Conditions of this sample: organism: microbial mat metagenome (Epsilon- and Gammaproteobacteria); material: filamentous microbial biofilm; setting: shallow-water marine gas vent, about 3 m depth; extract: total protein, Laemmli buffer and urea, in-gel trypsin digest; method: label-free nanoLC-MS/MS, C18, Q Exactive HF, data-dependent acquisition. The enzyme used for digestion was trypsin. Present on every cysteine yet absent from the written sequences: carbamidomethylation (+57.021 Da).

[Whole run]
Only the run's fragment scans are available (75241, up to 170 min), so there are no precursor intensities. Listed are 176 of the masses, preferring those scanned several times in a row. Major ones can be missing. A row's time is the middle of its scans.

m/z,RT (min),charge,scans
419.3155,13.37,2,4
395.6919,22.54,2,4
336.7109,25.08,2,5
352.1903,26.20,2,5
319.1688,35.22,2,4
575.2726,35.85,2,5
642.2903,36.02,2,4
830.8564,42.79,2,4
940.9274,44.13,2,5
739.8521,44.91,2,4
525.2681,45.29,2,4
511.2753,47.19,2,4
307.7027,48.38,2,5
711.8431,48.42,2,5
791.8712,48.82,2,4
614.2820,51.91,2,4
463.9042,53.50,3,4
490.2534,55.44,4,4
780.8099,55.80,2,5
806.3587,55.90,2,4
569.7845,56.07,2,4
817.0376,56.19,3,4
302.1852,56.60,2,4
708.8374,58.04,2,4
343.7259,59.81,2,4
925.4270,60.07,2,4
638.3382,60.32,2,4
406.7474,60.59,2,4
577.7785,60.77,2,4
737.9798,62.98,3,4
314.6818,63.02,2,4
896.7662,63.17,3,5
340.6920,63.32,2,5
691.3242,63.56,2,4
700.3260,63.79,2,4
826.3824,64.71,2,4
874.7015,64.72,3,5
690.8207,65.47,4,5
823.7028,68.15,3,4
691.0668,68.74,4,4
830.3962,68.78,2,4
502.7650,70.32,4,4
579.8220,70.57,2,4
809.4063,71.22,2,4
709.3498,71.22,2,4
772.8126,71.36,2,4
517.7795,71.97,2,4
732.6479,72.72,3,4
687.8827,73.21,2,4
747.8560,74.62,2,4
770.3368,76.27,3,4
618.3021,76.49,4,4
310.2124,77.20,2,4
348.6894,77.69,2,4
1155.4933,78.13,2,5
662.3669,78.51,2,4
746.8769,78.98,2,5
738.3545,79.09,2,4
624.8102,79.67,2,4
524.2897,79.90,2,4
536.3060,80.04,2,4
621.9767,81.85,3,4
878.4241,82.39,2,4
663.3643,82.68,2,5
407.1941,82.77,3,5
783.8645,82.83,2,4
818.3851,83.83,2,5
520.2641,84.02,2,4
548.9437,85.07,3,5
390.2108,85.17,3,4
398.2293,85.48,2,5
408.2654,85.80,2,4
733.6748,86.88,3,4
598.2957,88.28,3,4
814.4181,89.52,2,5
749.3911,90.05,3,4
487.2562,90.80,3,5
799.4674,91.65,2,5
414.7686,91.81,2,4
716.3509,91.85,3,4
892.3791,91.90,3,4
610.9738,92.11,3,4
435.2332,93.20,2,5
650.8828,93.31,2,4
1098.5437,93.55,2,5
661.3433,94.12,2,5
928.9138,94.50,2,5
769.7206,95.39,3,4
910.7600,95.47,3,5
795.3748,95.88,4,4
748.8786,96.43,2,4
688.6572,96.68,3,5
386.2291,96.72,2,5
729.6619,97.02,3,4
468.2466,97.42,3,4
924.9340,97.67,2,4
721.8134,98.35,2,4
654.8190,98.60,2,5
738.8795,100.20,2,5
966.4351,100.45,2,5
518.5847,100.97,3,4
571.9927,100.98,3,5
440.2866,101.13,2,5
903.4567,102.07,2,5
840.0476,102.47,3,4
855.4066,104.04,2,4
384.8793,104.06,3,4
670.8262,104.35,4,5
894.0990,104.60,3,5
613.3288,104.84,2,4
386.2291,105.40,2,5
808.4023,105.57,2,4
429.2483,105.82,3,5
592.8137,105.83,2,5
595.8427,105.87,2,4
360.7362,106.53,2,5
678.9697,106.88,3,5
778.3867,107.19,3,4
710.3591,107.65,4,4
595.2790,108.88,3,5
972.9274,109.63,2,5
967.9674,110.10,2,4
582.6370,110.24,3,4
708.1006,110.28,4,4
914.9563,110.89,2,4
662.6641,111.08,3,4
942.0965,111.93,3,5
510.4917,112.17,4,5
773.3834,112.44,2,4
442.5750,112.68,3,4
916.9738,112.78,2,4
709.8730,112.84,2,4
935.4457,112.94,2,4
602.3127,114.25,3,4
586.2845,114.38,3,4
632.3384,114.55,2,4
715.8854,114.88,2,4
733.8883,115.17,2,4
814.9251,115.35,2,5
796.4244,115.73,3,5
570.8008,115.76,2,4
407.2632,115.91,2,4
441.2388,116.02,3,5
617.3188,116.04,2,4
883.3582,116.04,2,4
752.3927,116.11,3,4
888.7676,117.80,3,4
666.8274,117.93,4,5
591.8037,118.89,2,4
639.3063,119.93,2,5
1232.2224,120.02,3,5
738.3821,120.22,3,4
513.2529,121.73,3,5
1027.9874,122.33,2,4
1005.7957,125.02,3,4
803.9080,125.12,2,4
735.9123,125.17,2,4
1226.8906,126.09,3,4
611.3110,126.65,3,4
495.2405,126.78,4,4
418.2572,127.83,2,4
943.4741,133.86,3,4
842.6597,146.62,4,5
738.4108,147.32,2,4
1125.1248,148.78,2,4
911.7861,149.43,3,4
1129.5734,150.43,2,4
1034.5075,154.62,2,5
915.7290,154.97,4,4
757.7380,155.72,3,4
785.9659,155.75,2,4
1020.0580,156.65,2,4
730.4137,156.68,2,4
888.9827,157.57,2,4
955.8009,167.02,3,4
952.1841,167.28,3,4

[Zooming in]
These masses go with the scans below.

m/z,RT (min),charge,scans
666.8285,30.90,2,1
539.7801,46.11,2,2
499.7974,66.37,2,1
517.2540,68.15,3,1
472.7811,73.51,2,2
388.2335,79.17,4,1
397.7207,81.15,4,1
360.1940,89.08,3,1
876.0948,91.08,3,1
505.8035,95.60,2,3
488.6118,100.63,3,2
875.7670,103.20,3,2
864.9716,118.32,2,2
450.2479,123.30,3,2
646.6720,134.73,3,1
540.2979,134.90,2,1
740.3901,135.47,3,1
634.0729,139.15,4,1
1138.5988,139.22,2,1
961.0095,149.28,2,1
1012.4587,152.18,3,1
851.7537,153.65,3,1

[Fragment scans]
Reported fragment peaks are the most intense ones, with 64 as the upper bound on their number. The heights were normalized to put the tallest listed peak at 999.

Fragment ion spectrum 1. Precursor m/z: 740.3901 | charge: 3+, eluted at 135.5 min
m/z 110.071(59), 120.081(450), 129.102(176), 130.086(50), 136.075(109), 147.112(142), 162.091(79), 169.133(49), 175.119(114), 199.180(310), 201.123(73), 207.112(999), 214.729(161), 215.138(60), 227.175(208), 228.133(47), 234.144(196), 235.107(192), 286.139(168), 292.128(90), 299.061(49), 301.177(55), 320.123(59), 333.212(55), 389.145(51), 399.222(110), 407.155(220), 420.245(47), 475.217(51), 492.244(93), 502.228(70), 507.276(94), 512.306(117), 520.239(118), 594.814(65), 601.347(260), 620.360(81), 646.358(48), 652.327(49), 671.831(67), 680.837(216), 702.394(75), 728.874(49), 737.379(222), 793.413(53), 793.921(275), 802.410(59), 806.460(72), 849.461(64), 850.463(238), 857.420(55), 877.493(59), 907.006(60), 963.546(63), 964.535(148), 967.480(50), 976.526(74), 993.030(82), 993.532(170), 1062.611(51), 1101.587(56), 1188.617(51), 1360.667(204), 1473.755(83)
Fragment assignments: none
Peptide: unidentified

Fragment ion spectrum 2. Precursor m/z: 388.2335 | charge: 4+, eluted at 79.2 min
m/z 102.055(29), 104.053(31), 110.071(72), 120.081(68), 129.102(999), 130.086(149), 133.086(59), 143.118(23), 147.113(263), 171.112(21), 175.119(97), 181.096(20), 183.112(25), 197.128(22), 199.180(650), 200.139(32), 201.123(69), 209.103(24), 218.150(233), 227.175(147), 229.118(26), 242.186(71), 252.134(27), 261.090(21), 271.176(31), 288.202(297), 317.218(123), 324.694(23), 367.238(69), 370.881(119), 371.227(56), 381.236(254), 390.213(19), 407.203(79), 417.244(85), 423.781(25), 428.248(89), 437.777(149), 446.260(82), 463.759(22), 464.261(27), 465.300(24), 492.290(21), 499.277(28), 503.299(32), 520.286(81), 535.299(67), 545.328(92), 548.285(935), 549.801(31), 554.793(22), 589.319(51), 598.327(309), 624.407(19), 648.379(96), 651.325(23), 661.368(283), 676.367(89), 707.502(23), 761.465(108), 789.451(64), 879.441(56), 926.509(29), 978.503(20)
Fragment assignments: y(1) +K 147.113 | y(2) +A 218.150 | y(3) +V 317.218 | y(4) +E 446.260 | y(5) +V 545.328 | y(6) +M 676.367 | y(7) +I 789.451 | y(8) +H 926.509 | y(8)^2 463.759 | y(9)^2 +A 499.277 | y(10)^2 +T 549.801 | y(11)^2 +P 598.327 | b(2) +IL 227.175 | b(6) 624.407 | b(7) +H 761.465 | b(7)^2 381.236 | b(8)^2 +I 437.777 | b(9)^2 +M 503.299 | y(1)-18 129.102 | y(1)-17 130.086 | y(2)-18 200.139 | y(2)-17 201.123 | y(4)-18 428.248 | y(11)-18^2 589.319 | a(2) 199.180 | int VA-28 143.118 | int VA 171.112 | int AH 209.103 | int VE 229.118 | int LK 242.186 | int PTAH 407.203 | int PTAHI 520.286 | int PTAHIM 651.325 | imm E 102.055 | imm M 104.053 | imm H 110.071
Peptide: ILKPTAHIMVEVAK
P(correct): 99%

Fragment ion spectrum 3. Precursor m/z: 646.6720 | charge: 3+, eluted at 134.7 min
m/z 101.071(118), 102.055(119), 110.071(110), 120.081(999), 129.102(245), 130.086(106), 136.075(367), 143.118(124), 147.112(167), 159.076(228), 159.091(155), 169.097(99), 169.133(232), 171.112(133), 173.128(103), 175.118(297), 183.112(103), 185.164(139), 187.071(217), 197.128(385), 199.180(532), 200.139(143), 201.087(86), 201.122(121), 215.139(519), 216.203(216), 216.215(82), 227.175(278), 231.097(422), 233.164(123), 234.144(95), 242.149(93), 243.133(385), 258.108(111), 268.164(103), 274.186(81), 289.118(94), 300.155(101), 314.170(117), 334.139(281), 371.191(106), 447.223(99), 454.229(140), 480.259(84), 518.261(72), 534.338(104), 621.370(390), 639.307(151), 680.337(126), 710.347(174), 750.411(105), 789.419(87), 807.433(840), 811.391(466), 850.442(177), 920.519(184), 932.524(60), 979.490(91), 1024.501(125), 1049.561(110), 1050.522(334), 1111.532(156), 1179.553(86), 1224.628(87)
Fragment assignments: y(1) +R 175.118 | y(2) +V 274.186 | y(4) +FI 534.338 | y(5) +S 621.370 | y(6) +E 750.411 | y(7) +G 807.433 | y(8) +I 920.519 | y(9) +E 1049.561 | b(2) +LL 227.175 | y(7)-18 789.419 | a(2) 199.180 | int AID 300.155 | int QEI 371.191 | imm Q 101.071 | imm E 102.055 | imm F 120.081
Peptide: LLSAIDM[+15.9949]QEIGESFIVR selected as M+1
P(correct): 95%

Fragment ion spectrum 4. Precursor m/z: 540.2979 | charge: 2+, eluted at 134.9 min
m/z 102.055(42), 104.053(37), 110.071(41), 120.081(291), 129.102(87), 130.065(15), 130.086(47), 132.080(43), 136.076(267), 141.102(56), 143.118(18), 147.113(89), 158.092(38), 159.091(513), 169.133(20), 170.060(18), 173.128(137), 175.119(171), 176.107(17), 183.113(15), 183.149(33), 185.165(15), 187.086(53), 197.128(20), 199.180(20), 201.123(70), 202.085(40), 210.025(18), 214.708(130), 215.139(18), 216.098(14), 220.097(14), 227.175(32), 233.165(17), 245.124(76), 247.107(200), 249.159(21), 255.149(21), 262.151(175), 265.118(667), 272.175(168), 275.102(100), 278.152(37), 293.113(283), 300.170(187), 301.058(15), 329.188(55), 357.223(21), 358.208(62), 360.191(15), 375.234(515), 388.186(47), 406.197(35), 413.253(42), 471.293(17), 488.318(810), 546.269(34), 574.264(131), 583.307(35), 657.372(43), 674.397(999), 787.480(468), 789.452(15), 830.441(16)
Fragment assignments: y(1) +R 175.119 | y(2) +S 262.151 | y(3) +L 375.234 | y(4) +I 488.318 | y(5) +W 674.397 | y(6) +L 787.480 | b(2) +EY 293.113 | b(3) +L 406.197 | y(1)-17 158.092 | y(2)-17 245.124 | y(3)-18 357.223 | y(3)-17 358.208 | y(4)-17 471.293 | y(5)-17 657.372 | y(5)-17^2 329.188 | b(2)-18 275.102 | b(3)-18 388.186 | b(4)-18 574.264 | a(1) 102.055 | a(2) 265.118 | int LS-28 173.128 | int LS-18 183.113 | int IL-28 199.180 | int LS 201.123 | int IL 227.175 | int LW-28 272.175 | int LW 300.170 | int LWI 413.253 | imm Y 136.076 | imm W 159.091
Peptide: EYLWILSR
P(correct): 99%

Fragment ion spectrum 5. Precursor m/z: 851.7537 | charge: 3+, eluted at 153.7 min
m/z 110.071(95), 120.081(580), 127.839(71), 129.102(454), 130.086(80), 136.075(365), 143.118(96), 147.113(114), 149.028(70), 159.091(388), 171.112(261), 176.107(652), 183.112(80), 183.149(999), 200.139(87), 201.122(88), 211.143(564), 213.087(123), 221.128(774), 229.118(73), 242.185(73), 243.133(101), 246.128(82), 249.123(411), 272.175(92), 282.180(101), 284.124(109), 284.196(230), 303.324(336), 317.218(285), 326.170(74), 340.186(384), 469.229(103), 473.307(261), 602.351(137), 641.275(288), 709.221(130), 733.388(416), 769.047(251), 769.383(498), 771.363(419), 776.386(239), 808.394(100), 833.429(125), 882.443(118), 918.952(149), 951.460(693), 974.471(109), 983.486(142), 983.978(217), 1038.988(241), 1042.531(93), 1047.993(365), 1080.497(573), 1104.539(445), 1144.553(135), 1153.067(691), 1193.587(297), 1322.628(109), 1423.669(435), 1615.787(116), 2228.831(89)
Fragment assignments: y(1) +K 147.113 | y(3) +GL 317.218 | y(5) +GV 473.307 | y(6) +Q[+0.9840] 602.351 | y(7) +M 733.388 | y(9) +SM 951.460 | y(10) +E 1080.497 | y(11) +I 1193.587 | y(14)^2 +KTD 769.383 | y(17)^2 +GEL 918.952 | y(19)^2 +EE 1047.993 | y(20)^2 +L 1104.539 | y(21)^2 +P 1153.067 | y(21)^3 769.047 | b(2) +FT 249.123 | y(1)-18 129.102 | y(1)-17 130.086 | y(2)-18 242.185 | y(18)-18^2 974.471 | y(19)-18^2 1038.988 | y(21)-17^2 1144.553 | a(2) 221.128 | int GL-28 143.118 | int GL 171.112 | int PL-28 183.149 | int DI-28 201.122 | int PL 211.143 | int DI 229.118 | int LE 243.133 | int PLE 340.186 | int PLEE 469.229 | imm F 120.081
Peptide: FTPLEEGELKTDIESMMQ[+0.9840]GVGLK
P(correct): 99%

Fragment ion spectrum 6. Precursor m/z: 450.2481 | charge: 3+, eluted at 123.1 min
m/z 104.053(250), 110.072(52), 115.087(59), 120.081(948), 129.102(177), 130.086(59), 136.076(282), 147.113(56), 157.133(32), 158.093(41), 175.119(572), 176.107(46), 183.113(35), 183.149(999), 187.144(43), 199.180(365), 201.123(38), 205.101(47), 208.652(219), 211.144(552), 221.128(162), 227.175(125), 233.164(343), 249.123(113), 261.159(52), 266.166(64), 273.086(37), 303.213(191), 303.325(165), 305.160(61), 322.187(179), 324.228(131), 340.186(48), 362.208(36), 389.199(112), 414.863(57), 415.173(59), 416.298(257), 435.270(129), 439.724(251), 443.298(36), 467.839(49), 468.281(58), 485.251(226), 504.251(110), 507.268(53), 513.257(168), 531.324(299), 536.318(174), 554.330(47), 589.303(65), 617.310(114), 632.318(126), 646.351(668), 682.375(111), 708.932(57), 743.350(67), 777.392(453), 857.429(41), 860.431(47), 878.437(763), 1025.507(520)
Fragment assignments: y(1) +R 175.119 | y(2) +K 303.213 | y(3) +L 416.298 | y(3)^2 208.652 | y(4) +D 531.324 | y(4)^2 266.166 | y(5) +D 646.351 | y(6) +M 777.392 | y(6)^2 389.199 | y(7) +T 878.437 | y(7)^2 439.724 | y(8) +F 1025.507 | y(8)^2 513.257 | b(2) +PL 211.144 | b(3) +I 324.228 | y(1)-17 158.093 | y(7)-18 860.431 | y(8)-18^2 504.251 | b(5)-18 554.330 | a(2) 183.149 | int LI-28 199.180 | int FT-28 221.128 | int LI 227.175 | int IF-28 233.164 | int FT 249.123 | int IF 261.159 | int IFT 362.208 | imm M 104.053 | imm F 120.081
Peptide: PLIFTMDDLKR
P(correct): 99%

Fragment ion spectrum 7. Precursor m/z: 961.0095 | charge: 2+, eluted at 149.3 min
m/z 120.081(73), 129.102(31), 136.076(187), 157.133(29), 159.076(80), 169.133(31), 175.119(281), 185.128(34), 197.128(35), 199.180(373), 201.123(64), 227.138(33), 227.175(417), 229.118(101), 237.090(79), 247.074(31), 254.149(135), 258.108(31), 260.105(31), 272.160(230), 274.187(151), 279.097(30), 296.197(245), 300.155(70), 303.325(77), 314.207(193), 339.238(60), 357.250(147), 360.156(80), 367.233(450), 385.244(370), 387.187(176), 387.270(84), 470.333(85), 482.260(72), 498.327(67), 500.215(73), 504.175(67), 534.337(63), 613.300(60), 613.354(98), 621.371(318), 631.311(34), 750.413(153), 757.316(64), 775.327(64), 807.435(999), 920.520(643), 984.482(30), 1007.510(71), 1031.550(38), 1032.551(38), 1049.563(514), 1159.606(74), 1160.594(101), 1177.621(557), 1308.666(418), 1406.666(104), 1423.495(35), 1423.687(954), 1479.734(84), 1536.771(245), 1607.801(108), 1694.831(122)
Fragment assignments: y(1) +R 175.119 | y(2) +V 274.187 | y(3) +I 387.270 | y(4) +F 534.337 | y(5) +S 621.371 | y(6) +E 750.413 | y(7) +G 807.435 | y(8) +I 920.520 | y(9) +E 1049.563 | y(10) +Q 1177.621 | y(11) +M 1308.666 | y(12) +D 1423.687 | y(13) +I 1536.771 | y(14) +A 1607.801 | y(15) +S 1694.831 | b(2) +LL 227.175 | b(3) +S 314.207 | b(4) +A 385.244 | b(5) +I 498.327 | b(6) +D 613.354 | y(9)-18 1031.550 | y(10)-18 1159.606 | y(10)-17 1160.594 | y(12)-17 1406.666 | b(3)-18 296.197 | b(4)-18 367.233 | a(2) 199.180 | a(4) 357.250 | a(5) 470.333 | int AI-28 157.133 | int SA 159.076 | int AI 185.128 | int LS 201.123 | int ID 229.118 | int DM 247.074 | int LSA-18 254.149 | int QE 258.108 | int MQ 260.105 | int LSA 272.160 | int AID 300.155 | int IDM 360.156 | int SAID 387.187 | int DMQE 504.175 | imm F 120.081 | y(9)-18+i 1032.551
Peptide: LLSAIDMQEIGESFIVR
P(correct): 99%

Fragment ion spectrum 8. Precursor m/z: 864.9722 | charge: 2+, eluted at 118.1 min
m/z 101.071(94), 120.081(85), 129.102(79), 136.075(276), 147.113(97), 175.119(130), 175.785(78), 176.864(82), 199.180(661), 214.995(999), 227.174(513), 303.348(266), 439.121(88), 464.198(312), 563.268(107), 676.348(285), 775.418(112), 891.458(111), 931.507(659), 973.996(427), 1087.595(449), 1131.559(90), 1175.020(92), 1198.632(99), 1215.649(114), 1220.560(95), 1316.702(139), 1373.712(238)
Fragment assignments: y(1) +K 147.113 | y(4) +DSD 464.198 | y(5) +V 563.268 | y(6) +L 676.348 | y(7) +V 775.418 | y(9) +GV 931.507 | y(11) +GV 1087.595 | y(12) +Q 1215.649 | y(13) +T 1316.702 | y(14) +G 1373.712 | b(2) +II 227.174 | y(1)-18 129.102 | y(12)-17 1198.632 | a(2) 199.180 | imm Q 101.071
Peptide: IIEGTQGVGVVLVDSDK
P(correct): 50%
Other candidates: ILEGTQGVGVVLVDSDK - 50%

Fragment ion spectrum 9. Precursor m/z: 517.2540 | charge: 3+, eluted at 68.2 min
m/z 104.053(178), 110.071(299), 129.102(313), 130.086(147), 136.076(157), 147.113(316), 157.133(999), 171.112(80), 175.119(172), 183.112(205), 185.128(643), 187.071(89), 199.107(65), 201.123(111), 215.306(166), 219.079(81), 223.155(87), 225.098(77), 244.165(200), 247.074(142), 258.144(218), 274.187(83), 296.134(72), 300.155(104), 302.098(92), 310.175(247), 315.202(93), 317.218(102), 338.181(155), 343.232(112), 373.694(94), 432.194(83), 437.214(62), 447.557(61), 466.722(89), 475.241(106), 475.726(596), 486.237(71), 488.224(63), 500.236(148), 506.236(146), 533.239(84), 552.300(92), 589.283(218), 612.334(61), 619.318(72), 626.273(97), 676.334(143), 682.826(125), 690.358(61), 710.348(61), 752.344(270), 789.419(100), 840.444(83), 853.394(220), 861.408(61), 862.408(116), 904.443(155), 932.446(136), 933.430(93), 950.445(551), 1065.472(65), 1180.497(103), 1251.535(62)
Fragment assignments: y(1) +R 175.119 | y(2) +Y 338.181 | y(3) +H 475.241 | y(4) +N 589.283 | y(5) +Y 752.344 | y(6) +T 853.394 | y(7) +P 950.445 | y(7)^2 475.726 | y(8) +D 1065.472 | y(8)^2 533.239 | y(9) +D 1180.497 | y(10) +A 1251.535 | y(10)^2 626.273 | b(2) +LA 185.128 | y(7)-18^2 466.722 | a(2) 157.133 | int PT-28 171.112 | int AD 187.071 | int PT 199.107 | int LAD 300.155 | int ADD 302.098 | imm H 110.071 | imm Y 136.076
Peptide: LALADDPTYNHYR selected as M+1
P(correct): 99%

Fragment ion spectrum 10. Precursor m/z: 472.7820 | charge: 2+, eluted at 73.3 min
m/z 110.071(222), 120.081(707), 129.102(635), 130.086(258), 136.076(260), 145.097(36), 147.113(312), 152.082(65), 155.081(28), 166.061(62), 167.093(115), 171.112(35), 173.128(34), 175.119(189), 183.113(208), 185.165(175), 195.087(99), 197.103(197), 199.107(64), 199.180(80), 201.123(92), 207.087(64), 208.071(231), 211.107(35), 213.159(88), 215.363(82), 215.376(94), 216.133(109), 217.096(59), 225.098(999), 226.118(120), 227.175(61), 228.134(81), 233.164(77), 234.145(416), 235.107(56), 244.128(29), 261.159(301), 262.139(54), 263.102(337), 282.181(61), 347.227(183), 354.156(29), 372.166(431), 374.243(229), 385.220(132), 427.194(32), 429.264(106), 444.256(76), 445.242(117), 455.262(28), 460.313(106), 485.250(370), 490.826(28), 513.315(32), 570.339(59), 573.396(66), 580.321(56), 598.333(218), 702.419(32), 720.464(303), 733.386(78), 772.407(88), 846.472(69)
Fragment assignments: y(1) +K 147.113 | y(2) +S 234.145 | y(3) +I 347.227 | y(4) +I 460.313 | y(5) +L 573.396 | y(6) +F 720.464 | y(7)^2 +H 429.264 | b(2) +SH 225.098 | b(3) +F 372.166 | b(4) +L 485.250 | b(5) +I 598.333 | y(1)-18 129.102 | y(1)-17 130.086 | y(2)-18 216.133 | b(2)-18 207.087 | b(3)-18 354.156 | b(5)-18 580.321 | a(2) 197.103 | a(5) 570.339 | int IS-28 173.128 | int IS-18 183.113 | int LI-28 199.180 | int IS 201.123 | int LI 227.175 | int FL-28 233.164 | int FL 261.159 | int FLI 374.243 | imm H 110.071 | imm F 120.081
Peptide: SHFLIISK
P(correct): 99%

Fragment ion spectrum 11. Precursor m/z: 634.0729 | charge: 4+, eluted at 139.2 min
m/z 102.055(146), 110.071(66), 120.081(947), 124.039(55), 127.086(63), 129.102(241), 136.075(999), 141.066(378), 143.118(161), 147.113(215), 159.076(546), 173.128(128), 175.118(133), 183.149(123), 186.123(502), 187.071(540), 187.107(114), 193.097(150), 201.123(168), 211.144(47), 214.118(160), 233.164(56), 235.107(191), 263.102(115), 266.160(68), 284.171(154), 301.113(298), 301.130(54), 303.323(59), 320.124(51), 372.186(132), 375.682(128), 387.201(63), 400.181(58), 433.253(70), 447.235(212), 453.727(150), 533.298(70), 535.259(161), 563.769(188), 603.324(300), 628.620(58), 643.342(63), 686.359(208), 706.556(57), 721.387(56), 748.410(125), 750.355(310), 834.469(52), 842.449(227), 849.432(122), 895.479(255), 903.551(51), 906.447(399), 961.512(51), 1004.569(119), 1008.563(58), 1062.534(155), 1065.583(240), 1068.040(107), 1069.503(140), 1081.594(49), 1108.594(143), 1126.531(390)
Fragment assignments: none
Peptide: unassigned

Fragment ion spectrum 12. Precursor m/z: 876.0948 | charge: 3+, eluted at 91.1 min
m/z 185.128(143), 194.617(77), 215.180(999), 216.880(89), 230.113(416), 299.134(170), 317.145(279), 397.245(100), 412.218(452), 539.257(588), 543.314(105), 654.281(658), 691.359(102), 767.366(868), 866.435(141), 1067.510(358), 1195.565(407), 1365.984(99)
Fragment assignments: y(4) 539.257 | y(5) +N[+0.9840] 654.281 | y(6) +L 767.366 | y(7) +V 866.435 | y(9) +SN 1067.510 | y(11) +GA 1195.565 | b(2) +TQ 230.113 | b(3) +S 317.145 | b(5) +IL 543.314 | b(3)-18 299.134 | b(4)-18 412.218
Peptide: TQSILTQSQQSTQGASNVLN[+0.9840]NYSR
P(correct): 85%

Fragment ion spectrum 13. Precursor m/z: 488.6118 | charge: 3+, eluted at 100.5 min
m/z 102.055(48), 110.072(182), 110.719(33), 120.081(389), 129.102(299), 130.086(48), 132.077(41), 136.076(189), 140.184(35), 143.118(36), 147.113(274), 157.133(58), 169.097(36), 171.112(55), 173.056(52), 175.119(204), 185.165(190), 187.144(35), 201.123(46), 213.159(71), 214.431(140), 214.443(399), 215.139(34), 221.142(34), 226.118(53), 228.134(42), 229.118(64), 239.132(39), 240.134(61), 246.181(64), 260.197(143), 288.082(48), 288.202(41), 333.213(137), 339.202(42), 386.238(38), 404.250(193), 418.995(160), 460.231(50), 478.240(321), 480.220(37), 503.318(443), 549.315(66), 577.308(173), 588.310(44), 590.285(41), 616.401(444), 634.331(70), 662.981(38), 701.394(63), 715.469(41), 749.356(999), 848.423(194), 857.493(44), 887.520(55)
Fragment assignments: y(1) +K 147.113 | y(2) +V 246.181 | y(3) +S 333.213 | y(4) +A 404.250 | y(5) +V 503.318 | y(6) +I 616.401 | y(7) +V 715.469 | y(9) +GD 887.520 | b(4) 478.240 | b(5) +V 577.308 | b(6) +G 634.331 | b(7) +D 749.356 | b(8) +V 848.423 | y(1)-18 129.102 | y(1)-17 130.086 | y(4)-18 386.238 | b(4)-18 460.231 | a(5) 549.315 | int VA-28 143.118 | int VA 171.112 | int GD 173.056 | int VI-28 185.165 | int VI 213.159 | imm Y 136.076
Peptide: RYASVGDVIVASVK
P(correct): 99%

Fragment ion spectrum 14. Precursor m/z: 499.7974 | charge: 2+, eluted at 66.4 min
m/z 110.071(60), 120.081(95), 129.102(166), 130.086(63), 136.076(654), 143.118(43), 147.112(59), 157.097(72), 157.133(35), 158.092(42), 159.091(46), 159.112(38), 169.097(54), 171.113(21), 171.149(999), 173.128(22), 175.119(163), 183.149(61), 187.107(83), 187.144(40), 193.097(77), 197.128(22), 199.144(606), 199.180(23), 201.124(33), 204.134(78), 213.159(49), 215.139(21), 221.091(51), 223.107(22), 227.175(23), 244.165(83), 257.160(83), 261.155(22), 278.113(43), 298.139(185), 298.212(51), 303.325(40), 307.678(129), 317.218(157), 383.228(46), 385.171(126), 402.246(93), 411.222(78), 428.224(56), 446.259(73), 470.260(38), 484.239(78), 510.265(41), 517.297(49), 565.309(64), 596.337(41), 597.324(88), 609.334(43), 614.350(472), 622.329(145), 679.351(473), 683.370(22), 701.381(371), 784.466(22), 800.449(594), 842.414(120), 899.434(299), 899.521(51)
Fragment assignments: y(1) +K 147.112 | y(2) +G 204.134 | y(3) +I 317.218 | y(4) +E 446.259 | y(5) +A 517.297 | y(6) +P 614.350 | y(6)^2 307.678 | y(7) +S 701.381 | y(8) +V 800.449 | y(9) +V 899.521 | b(2) +VV 199.144 | b(3) +V 298.212 | y(1)-18 129.102 | y(1)-17 130.086 | y(2)-17 187.107 | y(6)-18 596.337 | y(6)-17 597.324 | y(7)-18 683.370 | a(2) 171.149 | int IG-28 143.118 | int PA 169.097 | int IG 171.113 | int PAE 298.139 | int VVSP 383.228 | int SPAE 385.171 | int PAEI 411.222
Peptide: VVVSPAEIGK
P(correct): 99%

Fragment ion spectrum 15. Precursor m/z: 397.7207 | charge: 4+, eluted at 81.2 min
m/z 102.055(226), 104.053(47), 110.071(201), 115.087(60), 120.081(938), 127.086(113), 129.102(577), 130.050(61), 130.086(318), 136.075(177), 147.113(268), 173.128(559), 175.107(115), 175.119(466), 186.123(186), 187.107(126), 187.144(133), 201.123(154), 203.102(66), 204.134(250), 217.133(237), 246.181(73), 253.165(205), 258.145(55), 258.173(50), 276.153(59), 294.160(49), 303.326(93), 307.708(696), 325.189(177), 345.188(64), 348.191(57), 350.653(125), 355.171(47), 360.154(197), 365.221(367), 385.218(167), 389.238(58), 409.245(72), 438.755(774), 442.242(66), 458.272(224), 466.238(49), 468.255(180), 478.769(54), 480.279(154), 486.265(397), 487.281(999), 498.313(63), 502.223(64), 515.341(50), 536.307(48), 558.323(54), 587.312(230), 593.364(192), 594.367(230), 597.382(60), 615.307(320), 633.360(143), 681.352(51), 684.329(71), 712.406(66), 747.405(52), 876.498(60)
Fragment assignments: y(1) +R 175.119 | y(4) +ALR 515.341 | y(4)^2 258.173 | y(5)^2 +V 307.708 | y(6)^2 +D 365.221 | y(7) +F 876.498 | y(7)^2 438.755 | y(8)^2 +P 487.281 | y(8)^3 325.189 | b(3) +VR[+14.0157]D 385.218 | b(4) +T 486.265 | b(5) +E 615.307 | y(4)-17 498.313 | y(5)-17 597.382 | y(6)-17 712.406 | y(8)-17^2 478.769 | b(2)-17 253.165 | b(2)-17^2 127.086 | b(4)-18 468.255 | a(4) 458.272 | a(5) 587.312 | int PFD 360.154 | imm E 102.055 | imm F 120.081
Peptide: VR[+14.0157]DTEPFDVALRR
P(correct): 70%
Other candidates: VRD[+14.0157]TEPFDVALRR - 20%

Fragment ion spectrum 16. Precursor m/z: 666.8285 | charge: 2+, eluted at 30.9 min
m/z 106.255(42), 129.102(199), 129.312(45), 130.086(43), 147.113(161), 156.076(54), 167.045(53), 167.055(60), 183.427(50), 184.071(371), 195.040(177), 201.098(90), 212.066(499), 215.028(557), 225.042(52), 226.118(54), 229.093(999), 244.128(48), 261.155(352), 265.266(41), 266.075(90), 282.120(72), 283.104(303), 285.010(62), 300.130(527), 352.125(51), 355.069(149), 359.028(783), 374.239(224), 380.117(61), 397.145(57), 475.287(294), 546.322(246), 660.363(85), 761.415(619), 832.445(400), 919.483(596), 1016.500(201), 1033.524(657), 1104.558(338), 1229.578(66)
Fragment assignments: y(1) +K 147.113 | y(2) +N 261.155 | y(3) +L 374.239 | y(4) +T 475.287 | y(5) +A 546.322 | y(6) +N 660.363 | y(7) +T 761.415 | y(8) +A 832.445 | y(11) +SNA 1104.558 | b(2) +NN 229.093 | y(1)-18 129.102 | y(1)-17 130.086 | y(2)-17 244.128 | b(2)-17 212.066 | a(2) 201.098
Peptide: NNSNAATNATLNK
P(correct): 99%

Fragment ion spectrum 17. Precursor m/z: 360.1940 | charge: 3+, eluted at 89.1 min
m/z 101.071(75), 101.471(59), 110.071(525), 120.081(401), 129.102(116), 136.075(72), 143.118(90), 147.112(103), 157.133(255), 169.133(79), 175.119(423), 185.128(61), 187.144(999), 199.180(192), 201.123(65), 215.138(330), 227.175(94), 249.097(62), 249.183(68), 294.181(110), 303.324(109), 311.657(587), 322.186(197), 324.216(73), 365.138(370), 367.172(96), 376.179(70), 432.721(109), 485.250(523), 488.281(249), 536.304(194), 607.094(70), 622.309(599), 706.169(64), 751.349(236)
Fragment assignments: y(1) +R 175.119 | y(2) +F 322.186 | y(3) +Y 485.250 | y(4) +H 622.309 | y(4)^2 311.657 | y(5) +E 751.349 | y(5)^2 376.179 | y(6)^2 +L 432.721 | b(2) +TL 215.138 | y(5)-18^2 367.172 | a(2) 187.144 | int LL-28 199.180 | int LL 227.175 | imm H 110.071 | imm F 120.081 | imm Y 136.075
Peptide: TLLEHYFR
P(correct): 99%

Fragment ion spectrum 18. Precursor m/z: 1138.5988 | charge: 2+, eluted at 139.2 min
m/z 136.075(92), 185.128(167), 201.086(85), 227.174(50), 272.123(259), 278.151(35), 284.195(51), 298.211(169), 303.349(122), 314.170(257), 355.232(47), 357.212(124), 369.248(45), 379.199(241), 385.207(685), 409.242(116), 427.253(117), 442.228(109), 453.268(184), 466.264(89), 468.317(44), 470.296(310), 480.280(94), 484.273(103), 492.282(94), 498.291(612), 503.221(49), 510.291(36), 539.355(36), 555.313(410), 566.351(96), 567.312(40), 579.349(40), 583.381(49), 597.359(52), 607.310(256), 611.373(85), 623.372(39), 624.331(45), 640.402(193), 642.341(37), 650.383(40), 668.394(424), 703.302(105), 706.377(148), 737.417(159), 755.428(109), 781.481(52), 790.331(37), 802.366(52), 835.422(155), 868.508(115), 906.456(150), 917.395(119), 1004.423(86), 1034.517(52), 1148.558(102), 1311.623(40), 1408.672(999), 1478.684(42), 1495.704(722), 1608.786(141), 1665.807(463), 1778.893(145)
Fragment assignments: y(2) +MK 278.151 | y(3) +T 379.199 | y(4) +I 492.282 | y(5) +D 607.310 | y(6) +V 706.377 | y(7) +E 835.422 | y(8) +A 906.456 | y(9) +Q 1034.517 | y(10) +N 1148.558 | y(11) +Y 1311.623 | y(12) +P 1408.672 | y(13) +S 1495.704 | y(14) +L 1608.786 | y(15) +G 1665.807 | y(16) +L 1778.893 | b(3) +VAE[+14.0157] 314.170 | b(4) +A 385.207 | b(5) +L 498.291 | b(6) +L 611.373 | b(7) +G 668.394 | b(8) +L 781.481 | b(9) +S 868.508 | y(13)-17 1478.684 | b(5)-18 480.280 | b(7)-18 650.383 | a(4) 357.212 | a(5) 470.296 | a(6) 583.381 | a(7) 640.402 | int AL 185.128 | int AE 201.086 | int LL 227.174 | int LLG 284.195 | int ALL 298.211 | int ALLG 355.232 | int PYNQ 503.221 | int PYNQAE 703.302 | imm Y 136.075
Peptide: VAE[+14.0157]ALLGLSPYNQAEVDITMK
P(correct): 40%

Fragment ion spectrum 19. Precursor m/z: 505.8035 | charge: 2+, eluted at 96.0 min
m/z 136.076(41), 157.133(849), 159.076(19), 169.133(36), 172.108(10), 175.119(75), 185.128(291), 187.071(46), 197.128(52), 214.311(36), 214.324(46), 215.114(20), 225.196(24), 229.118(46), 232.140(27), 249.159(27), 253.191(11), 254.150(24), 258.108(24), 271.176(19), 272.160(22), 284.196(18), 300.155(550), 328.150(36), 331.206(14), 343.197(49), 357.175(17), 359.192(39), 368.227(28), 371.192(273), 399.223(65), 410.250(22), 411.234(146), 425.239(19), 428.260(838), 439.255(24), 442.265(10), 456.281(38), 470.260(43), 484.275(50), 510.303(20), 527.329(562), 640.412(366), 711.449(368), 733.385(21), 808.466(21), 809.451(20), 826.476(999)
Fragment assignments: y(1) +R 175.119 | y(2) +G 232.140 | y(3) +V 331.206 | y(4) +P 428.260 | y(5) +V 527.329 | y(6) +L 640.412 | y(7) +A 711.449 | y(8) +D 826.476 | b(2) +AI 185.128 | b(3) +D 300.155 | b(4) +A 371.192 | b(5) +L 484.275 | y(2)-17 215.114 | y(4)-18 410.250 | y(4)-17 411.234 | y(5)-17 510.303 | y(8)-18 808.466 | y(8)-17 809.451 | a(2) 157.133 | a(3) 272.160 | a(4) 343.197 | a(5) 456.281 | int DA-28 159.076 | int VP-28 169.133 | int DA 187.071 | int VP 197.128 | int ID 229.118 | int PVG 254.150 | int ALV 284.196 | int DALV 399.223
Peptide: AIDALVPVGR
P(correct): 99%

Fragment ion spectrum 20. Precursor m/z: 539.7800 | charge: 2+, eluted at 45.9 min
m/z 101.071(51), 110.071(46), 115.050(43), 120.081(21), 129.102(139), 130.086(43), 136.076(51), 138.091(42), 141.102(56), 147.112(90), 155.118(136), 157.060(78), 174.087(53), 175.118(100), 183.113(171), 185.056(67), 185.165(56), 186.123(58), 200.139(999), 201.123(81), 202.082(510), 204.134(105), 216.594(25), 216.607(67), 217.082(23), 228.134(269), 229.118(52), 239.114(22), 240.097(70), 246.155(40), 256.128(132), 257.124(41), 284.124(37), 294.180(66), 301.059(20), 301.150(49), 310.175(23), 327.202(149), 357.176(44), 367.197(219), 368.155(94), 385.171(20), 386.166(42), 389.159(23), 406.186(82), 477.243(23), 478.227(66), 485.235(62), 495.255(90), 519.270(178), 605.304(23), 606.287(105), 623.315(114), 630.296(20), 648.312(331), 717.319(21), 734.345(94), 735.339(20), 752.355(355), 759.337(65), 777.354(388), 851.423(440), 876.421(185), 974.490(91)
Fragment assignments: y(1) +K 147.112 | y(2) +G 204.134 | y(3) +Y 367.197 | y(4) +Q 495.255 | y(5) +Q 623.315 | y(6) +E 752.355 | y(7) +V 851.423 | b(2) +NL 228.134 | b(3) +V 327.202 | y(1)-18 129.102 | y(1)-17 130.086 | y(2)-18 186.123 | y(4)-18 477.243 | y(4)-17 478.227 | y(5)-17 606.287 | y(6)-18 734.345 | b(3)-17 310.175 | a(2) 200.139 | int VE-28 201.123 | int VE 229.118 | int QQ 257.124 | int VEQ 357.176 | int EQQ-18 368.155 | int EQQ 386.166 | int VEQQ 485.235 | imm Q 101.071 | imm Y 136.076
Peptide: NLVEQQYGK
P(correct): 99%
Another precursor seems to contribute: SNVEELCAR (2+, m/z 539.25): y(1) 175.118 | b(2) 202.082 | y(2) 246.155 | b(3) 301.150 | y(3) 406.186 | y(4) 519.270 | y(5) 648.312 | y(6) 777.354 | y(7) 876.421

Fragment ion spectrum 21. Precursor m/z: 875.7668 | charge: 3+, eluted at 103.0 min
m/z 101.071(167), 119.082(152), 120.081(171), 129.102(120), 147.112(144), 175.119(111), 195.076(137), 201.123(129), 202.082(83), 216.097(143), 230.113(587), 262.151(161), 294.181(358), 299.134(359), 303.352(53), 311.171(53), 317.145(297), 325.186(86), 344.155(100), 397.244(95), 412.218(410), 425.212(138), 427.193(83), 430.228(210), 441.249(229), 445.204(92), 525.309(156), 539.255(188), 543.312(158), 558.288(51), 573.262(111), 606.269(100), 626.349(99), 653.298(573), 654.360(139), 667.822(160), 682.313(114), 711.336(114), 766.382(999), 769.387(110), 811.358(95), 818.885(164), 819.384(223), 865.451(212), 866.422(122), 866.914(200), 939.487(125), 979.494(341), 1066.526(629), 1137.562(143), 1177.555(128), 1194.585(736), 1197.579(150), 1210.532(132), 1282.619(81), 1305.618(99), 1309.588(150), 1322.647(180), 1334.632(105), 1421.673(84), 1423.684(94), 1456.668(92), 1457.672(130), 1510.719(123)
Relative to scan 12, the neutral mass is about 0.98 Da lighter. Recurring here: that scan's b(2), b(3), b(5) and y(4). Moved by the same mass: that scan's y(5) to 653.298, y(6) to 766.382, y(7) to 865.451, y(9) to 1066.526, y(11) to 1194.585.
Fragment assignments: y(1) +R 175.119 | y(2) +S 262.151 | y(3) +Y 425.212 | y(4) +N 539.255 | y(5) +N 653.298 | y(6) +L 766.382 | y(7) +V 865.451 | y(8) +N 979.494 | y(9) +S 1066.526 | y(10) +A 1137.562 | y(11) +G 1194.585 | y(12) +Q 1322.647 | y(13) +T 1423.684 | y(14) +S 1510.719 | b(2) +TQ 230.113 | b(3) +S 317.145 | b(4) +I 430.228 | b(5) +L 543.312 | y(11)-17 1177.555 | y(12)-17 1305.618 | b(3)-18 299.134 | b(4)-18 412.218 | b(6)-18 626.349 | int SI 201.123 | int SN 202.082 | int QS 216.097 | int QSQ 344.155 | int TQSQ 445.204 | imm Q 101.071
Peptide: TQSILTQSQQSTQGASNVLNNYSR
P(correct): 99%

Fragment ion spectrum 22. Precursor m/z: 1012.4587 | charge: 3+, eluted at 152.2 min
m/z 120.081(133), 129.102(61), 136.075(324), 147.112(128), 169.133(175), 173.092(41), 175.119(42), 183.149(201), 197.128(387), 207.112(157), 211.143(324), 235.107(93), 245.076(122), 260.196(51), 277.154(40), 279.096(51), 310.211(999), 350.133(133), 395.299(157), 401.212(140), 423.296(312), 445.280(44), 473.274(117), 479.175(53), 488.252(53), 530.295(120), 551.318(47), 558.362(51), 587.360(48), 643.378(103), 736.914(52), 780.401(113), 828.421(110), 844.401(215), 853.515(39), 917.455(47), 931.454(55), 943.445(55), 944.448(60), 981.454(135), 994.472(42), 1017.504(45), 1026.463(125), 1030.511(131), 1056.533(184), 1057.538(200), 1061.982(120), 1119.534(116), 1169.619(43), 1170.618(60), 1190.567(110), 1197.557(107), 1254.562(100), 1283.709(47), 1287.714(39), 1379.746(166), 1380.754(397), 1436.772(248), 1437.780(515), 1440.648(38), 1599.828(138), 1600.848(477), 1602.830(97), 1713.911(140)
Fragment assignments: y(1) +R 175.119 | y(6) 844.401 | y(7) +H 981.454 | y(10) +AAM 1254.562 | y(12) +SV 1440.648 | y(17)^2 1026.463 | y(18)^2 +A 1061.982 | y(21)^2 +GTL 1197.557 | b(2) +AY 235.107 | b(3) +D 350.133 | b(4) +E 479.175 | y(6)-64 780.401 | y(7)-64 917.455 | y(9)-64 1119.534 | y(10)-64 1190.567 | a(2) 207.112 | imm F 120.081 | imm Y 136.075
Peptide: AYDEYGTLAYTFAESVAAMHPYYVM[+15.9949]R
P(correct): 90%

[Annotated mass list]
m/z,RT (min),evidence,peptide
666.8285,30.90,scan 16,NNSNAATNATLNK
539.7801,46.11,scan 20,NLVEQQYGK
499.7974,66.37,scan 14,VVVSPAEIGK
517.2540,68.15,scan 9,LALADDPTYNHYR selected as M+1
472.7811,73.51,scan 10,SHFLIISK
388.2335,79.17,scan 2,ILKPTAHIMVEVAK
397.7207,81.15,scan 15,VR[+14.0157]DTEPFDVALRR (site uncertain)
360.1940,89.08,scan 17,TLLEHYFR
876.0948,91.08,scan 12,TQSILTQSQQSTQGASNVLN[+0.9840]NYSR
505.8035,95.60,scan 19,AIDALVPVGR
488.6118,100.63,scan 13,RYASVGDVIVASVK
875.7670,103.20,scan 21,TQSILTQSQQSTQGASNVLNNYSR
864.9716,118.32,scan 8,IIEGTQGVGVVLVDSDK (I or L uncertain)
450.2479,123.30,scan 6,PLIFTMDDLKR
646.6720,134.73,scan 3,LLSAIDM[+15.9949]QEIGESFIVR selected as M+1
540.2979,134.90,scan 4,EYLWILSR
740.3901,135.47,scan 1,no label
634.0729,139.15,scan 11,no label
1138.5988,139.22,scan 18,VAE[+14.0157]ALLGLSPYNQAEVDITMK (only a guess)
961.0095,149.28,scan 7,LLSAIDMQEIGESFIVR
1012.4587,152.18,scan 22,AYDEYGTLAYTFAESVAAMHPYYVM[+15.9949]R
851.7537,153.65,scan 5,FTPLEEGELKTDIESMMQ[+0.9840]GVGLK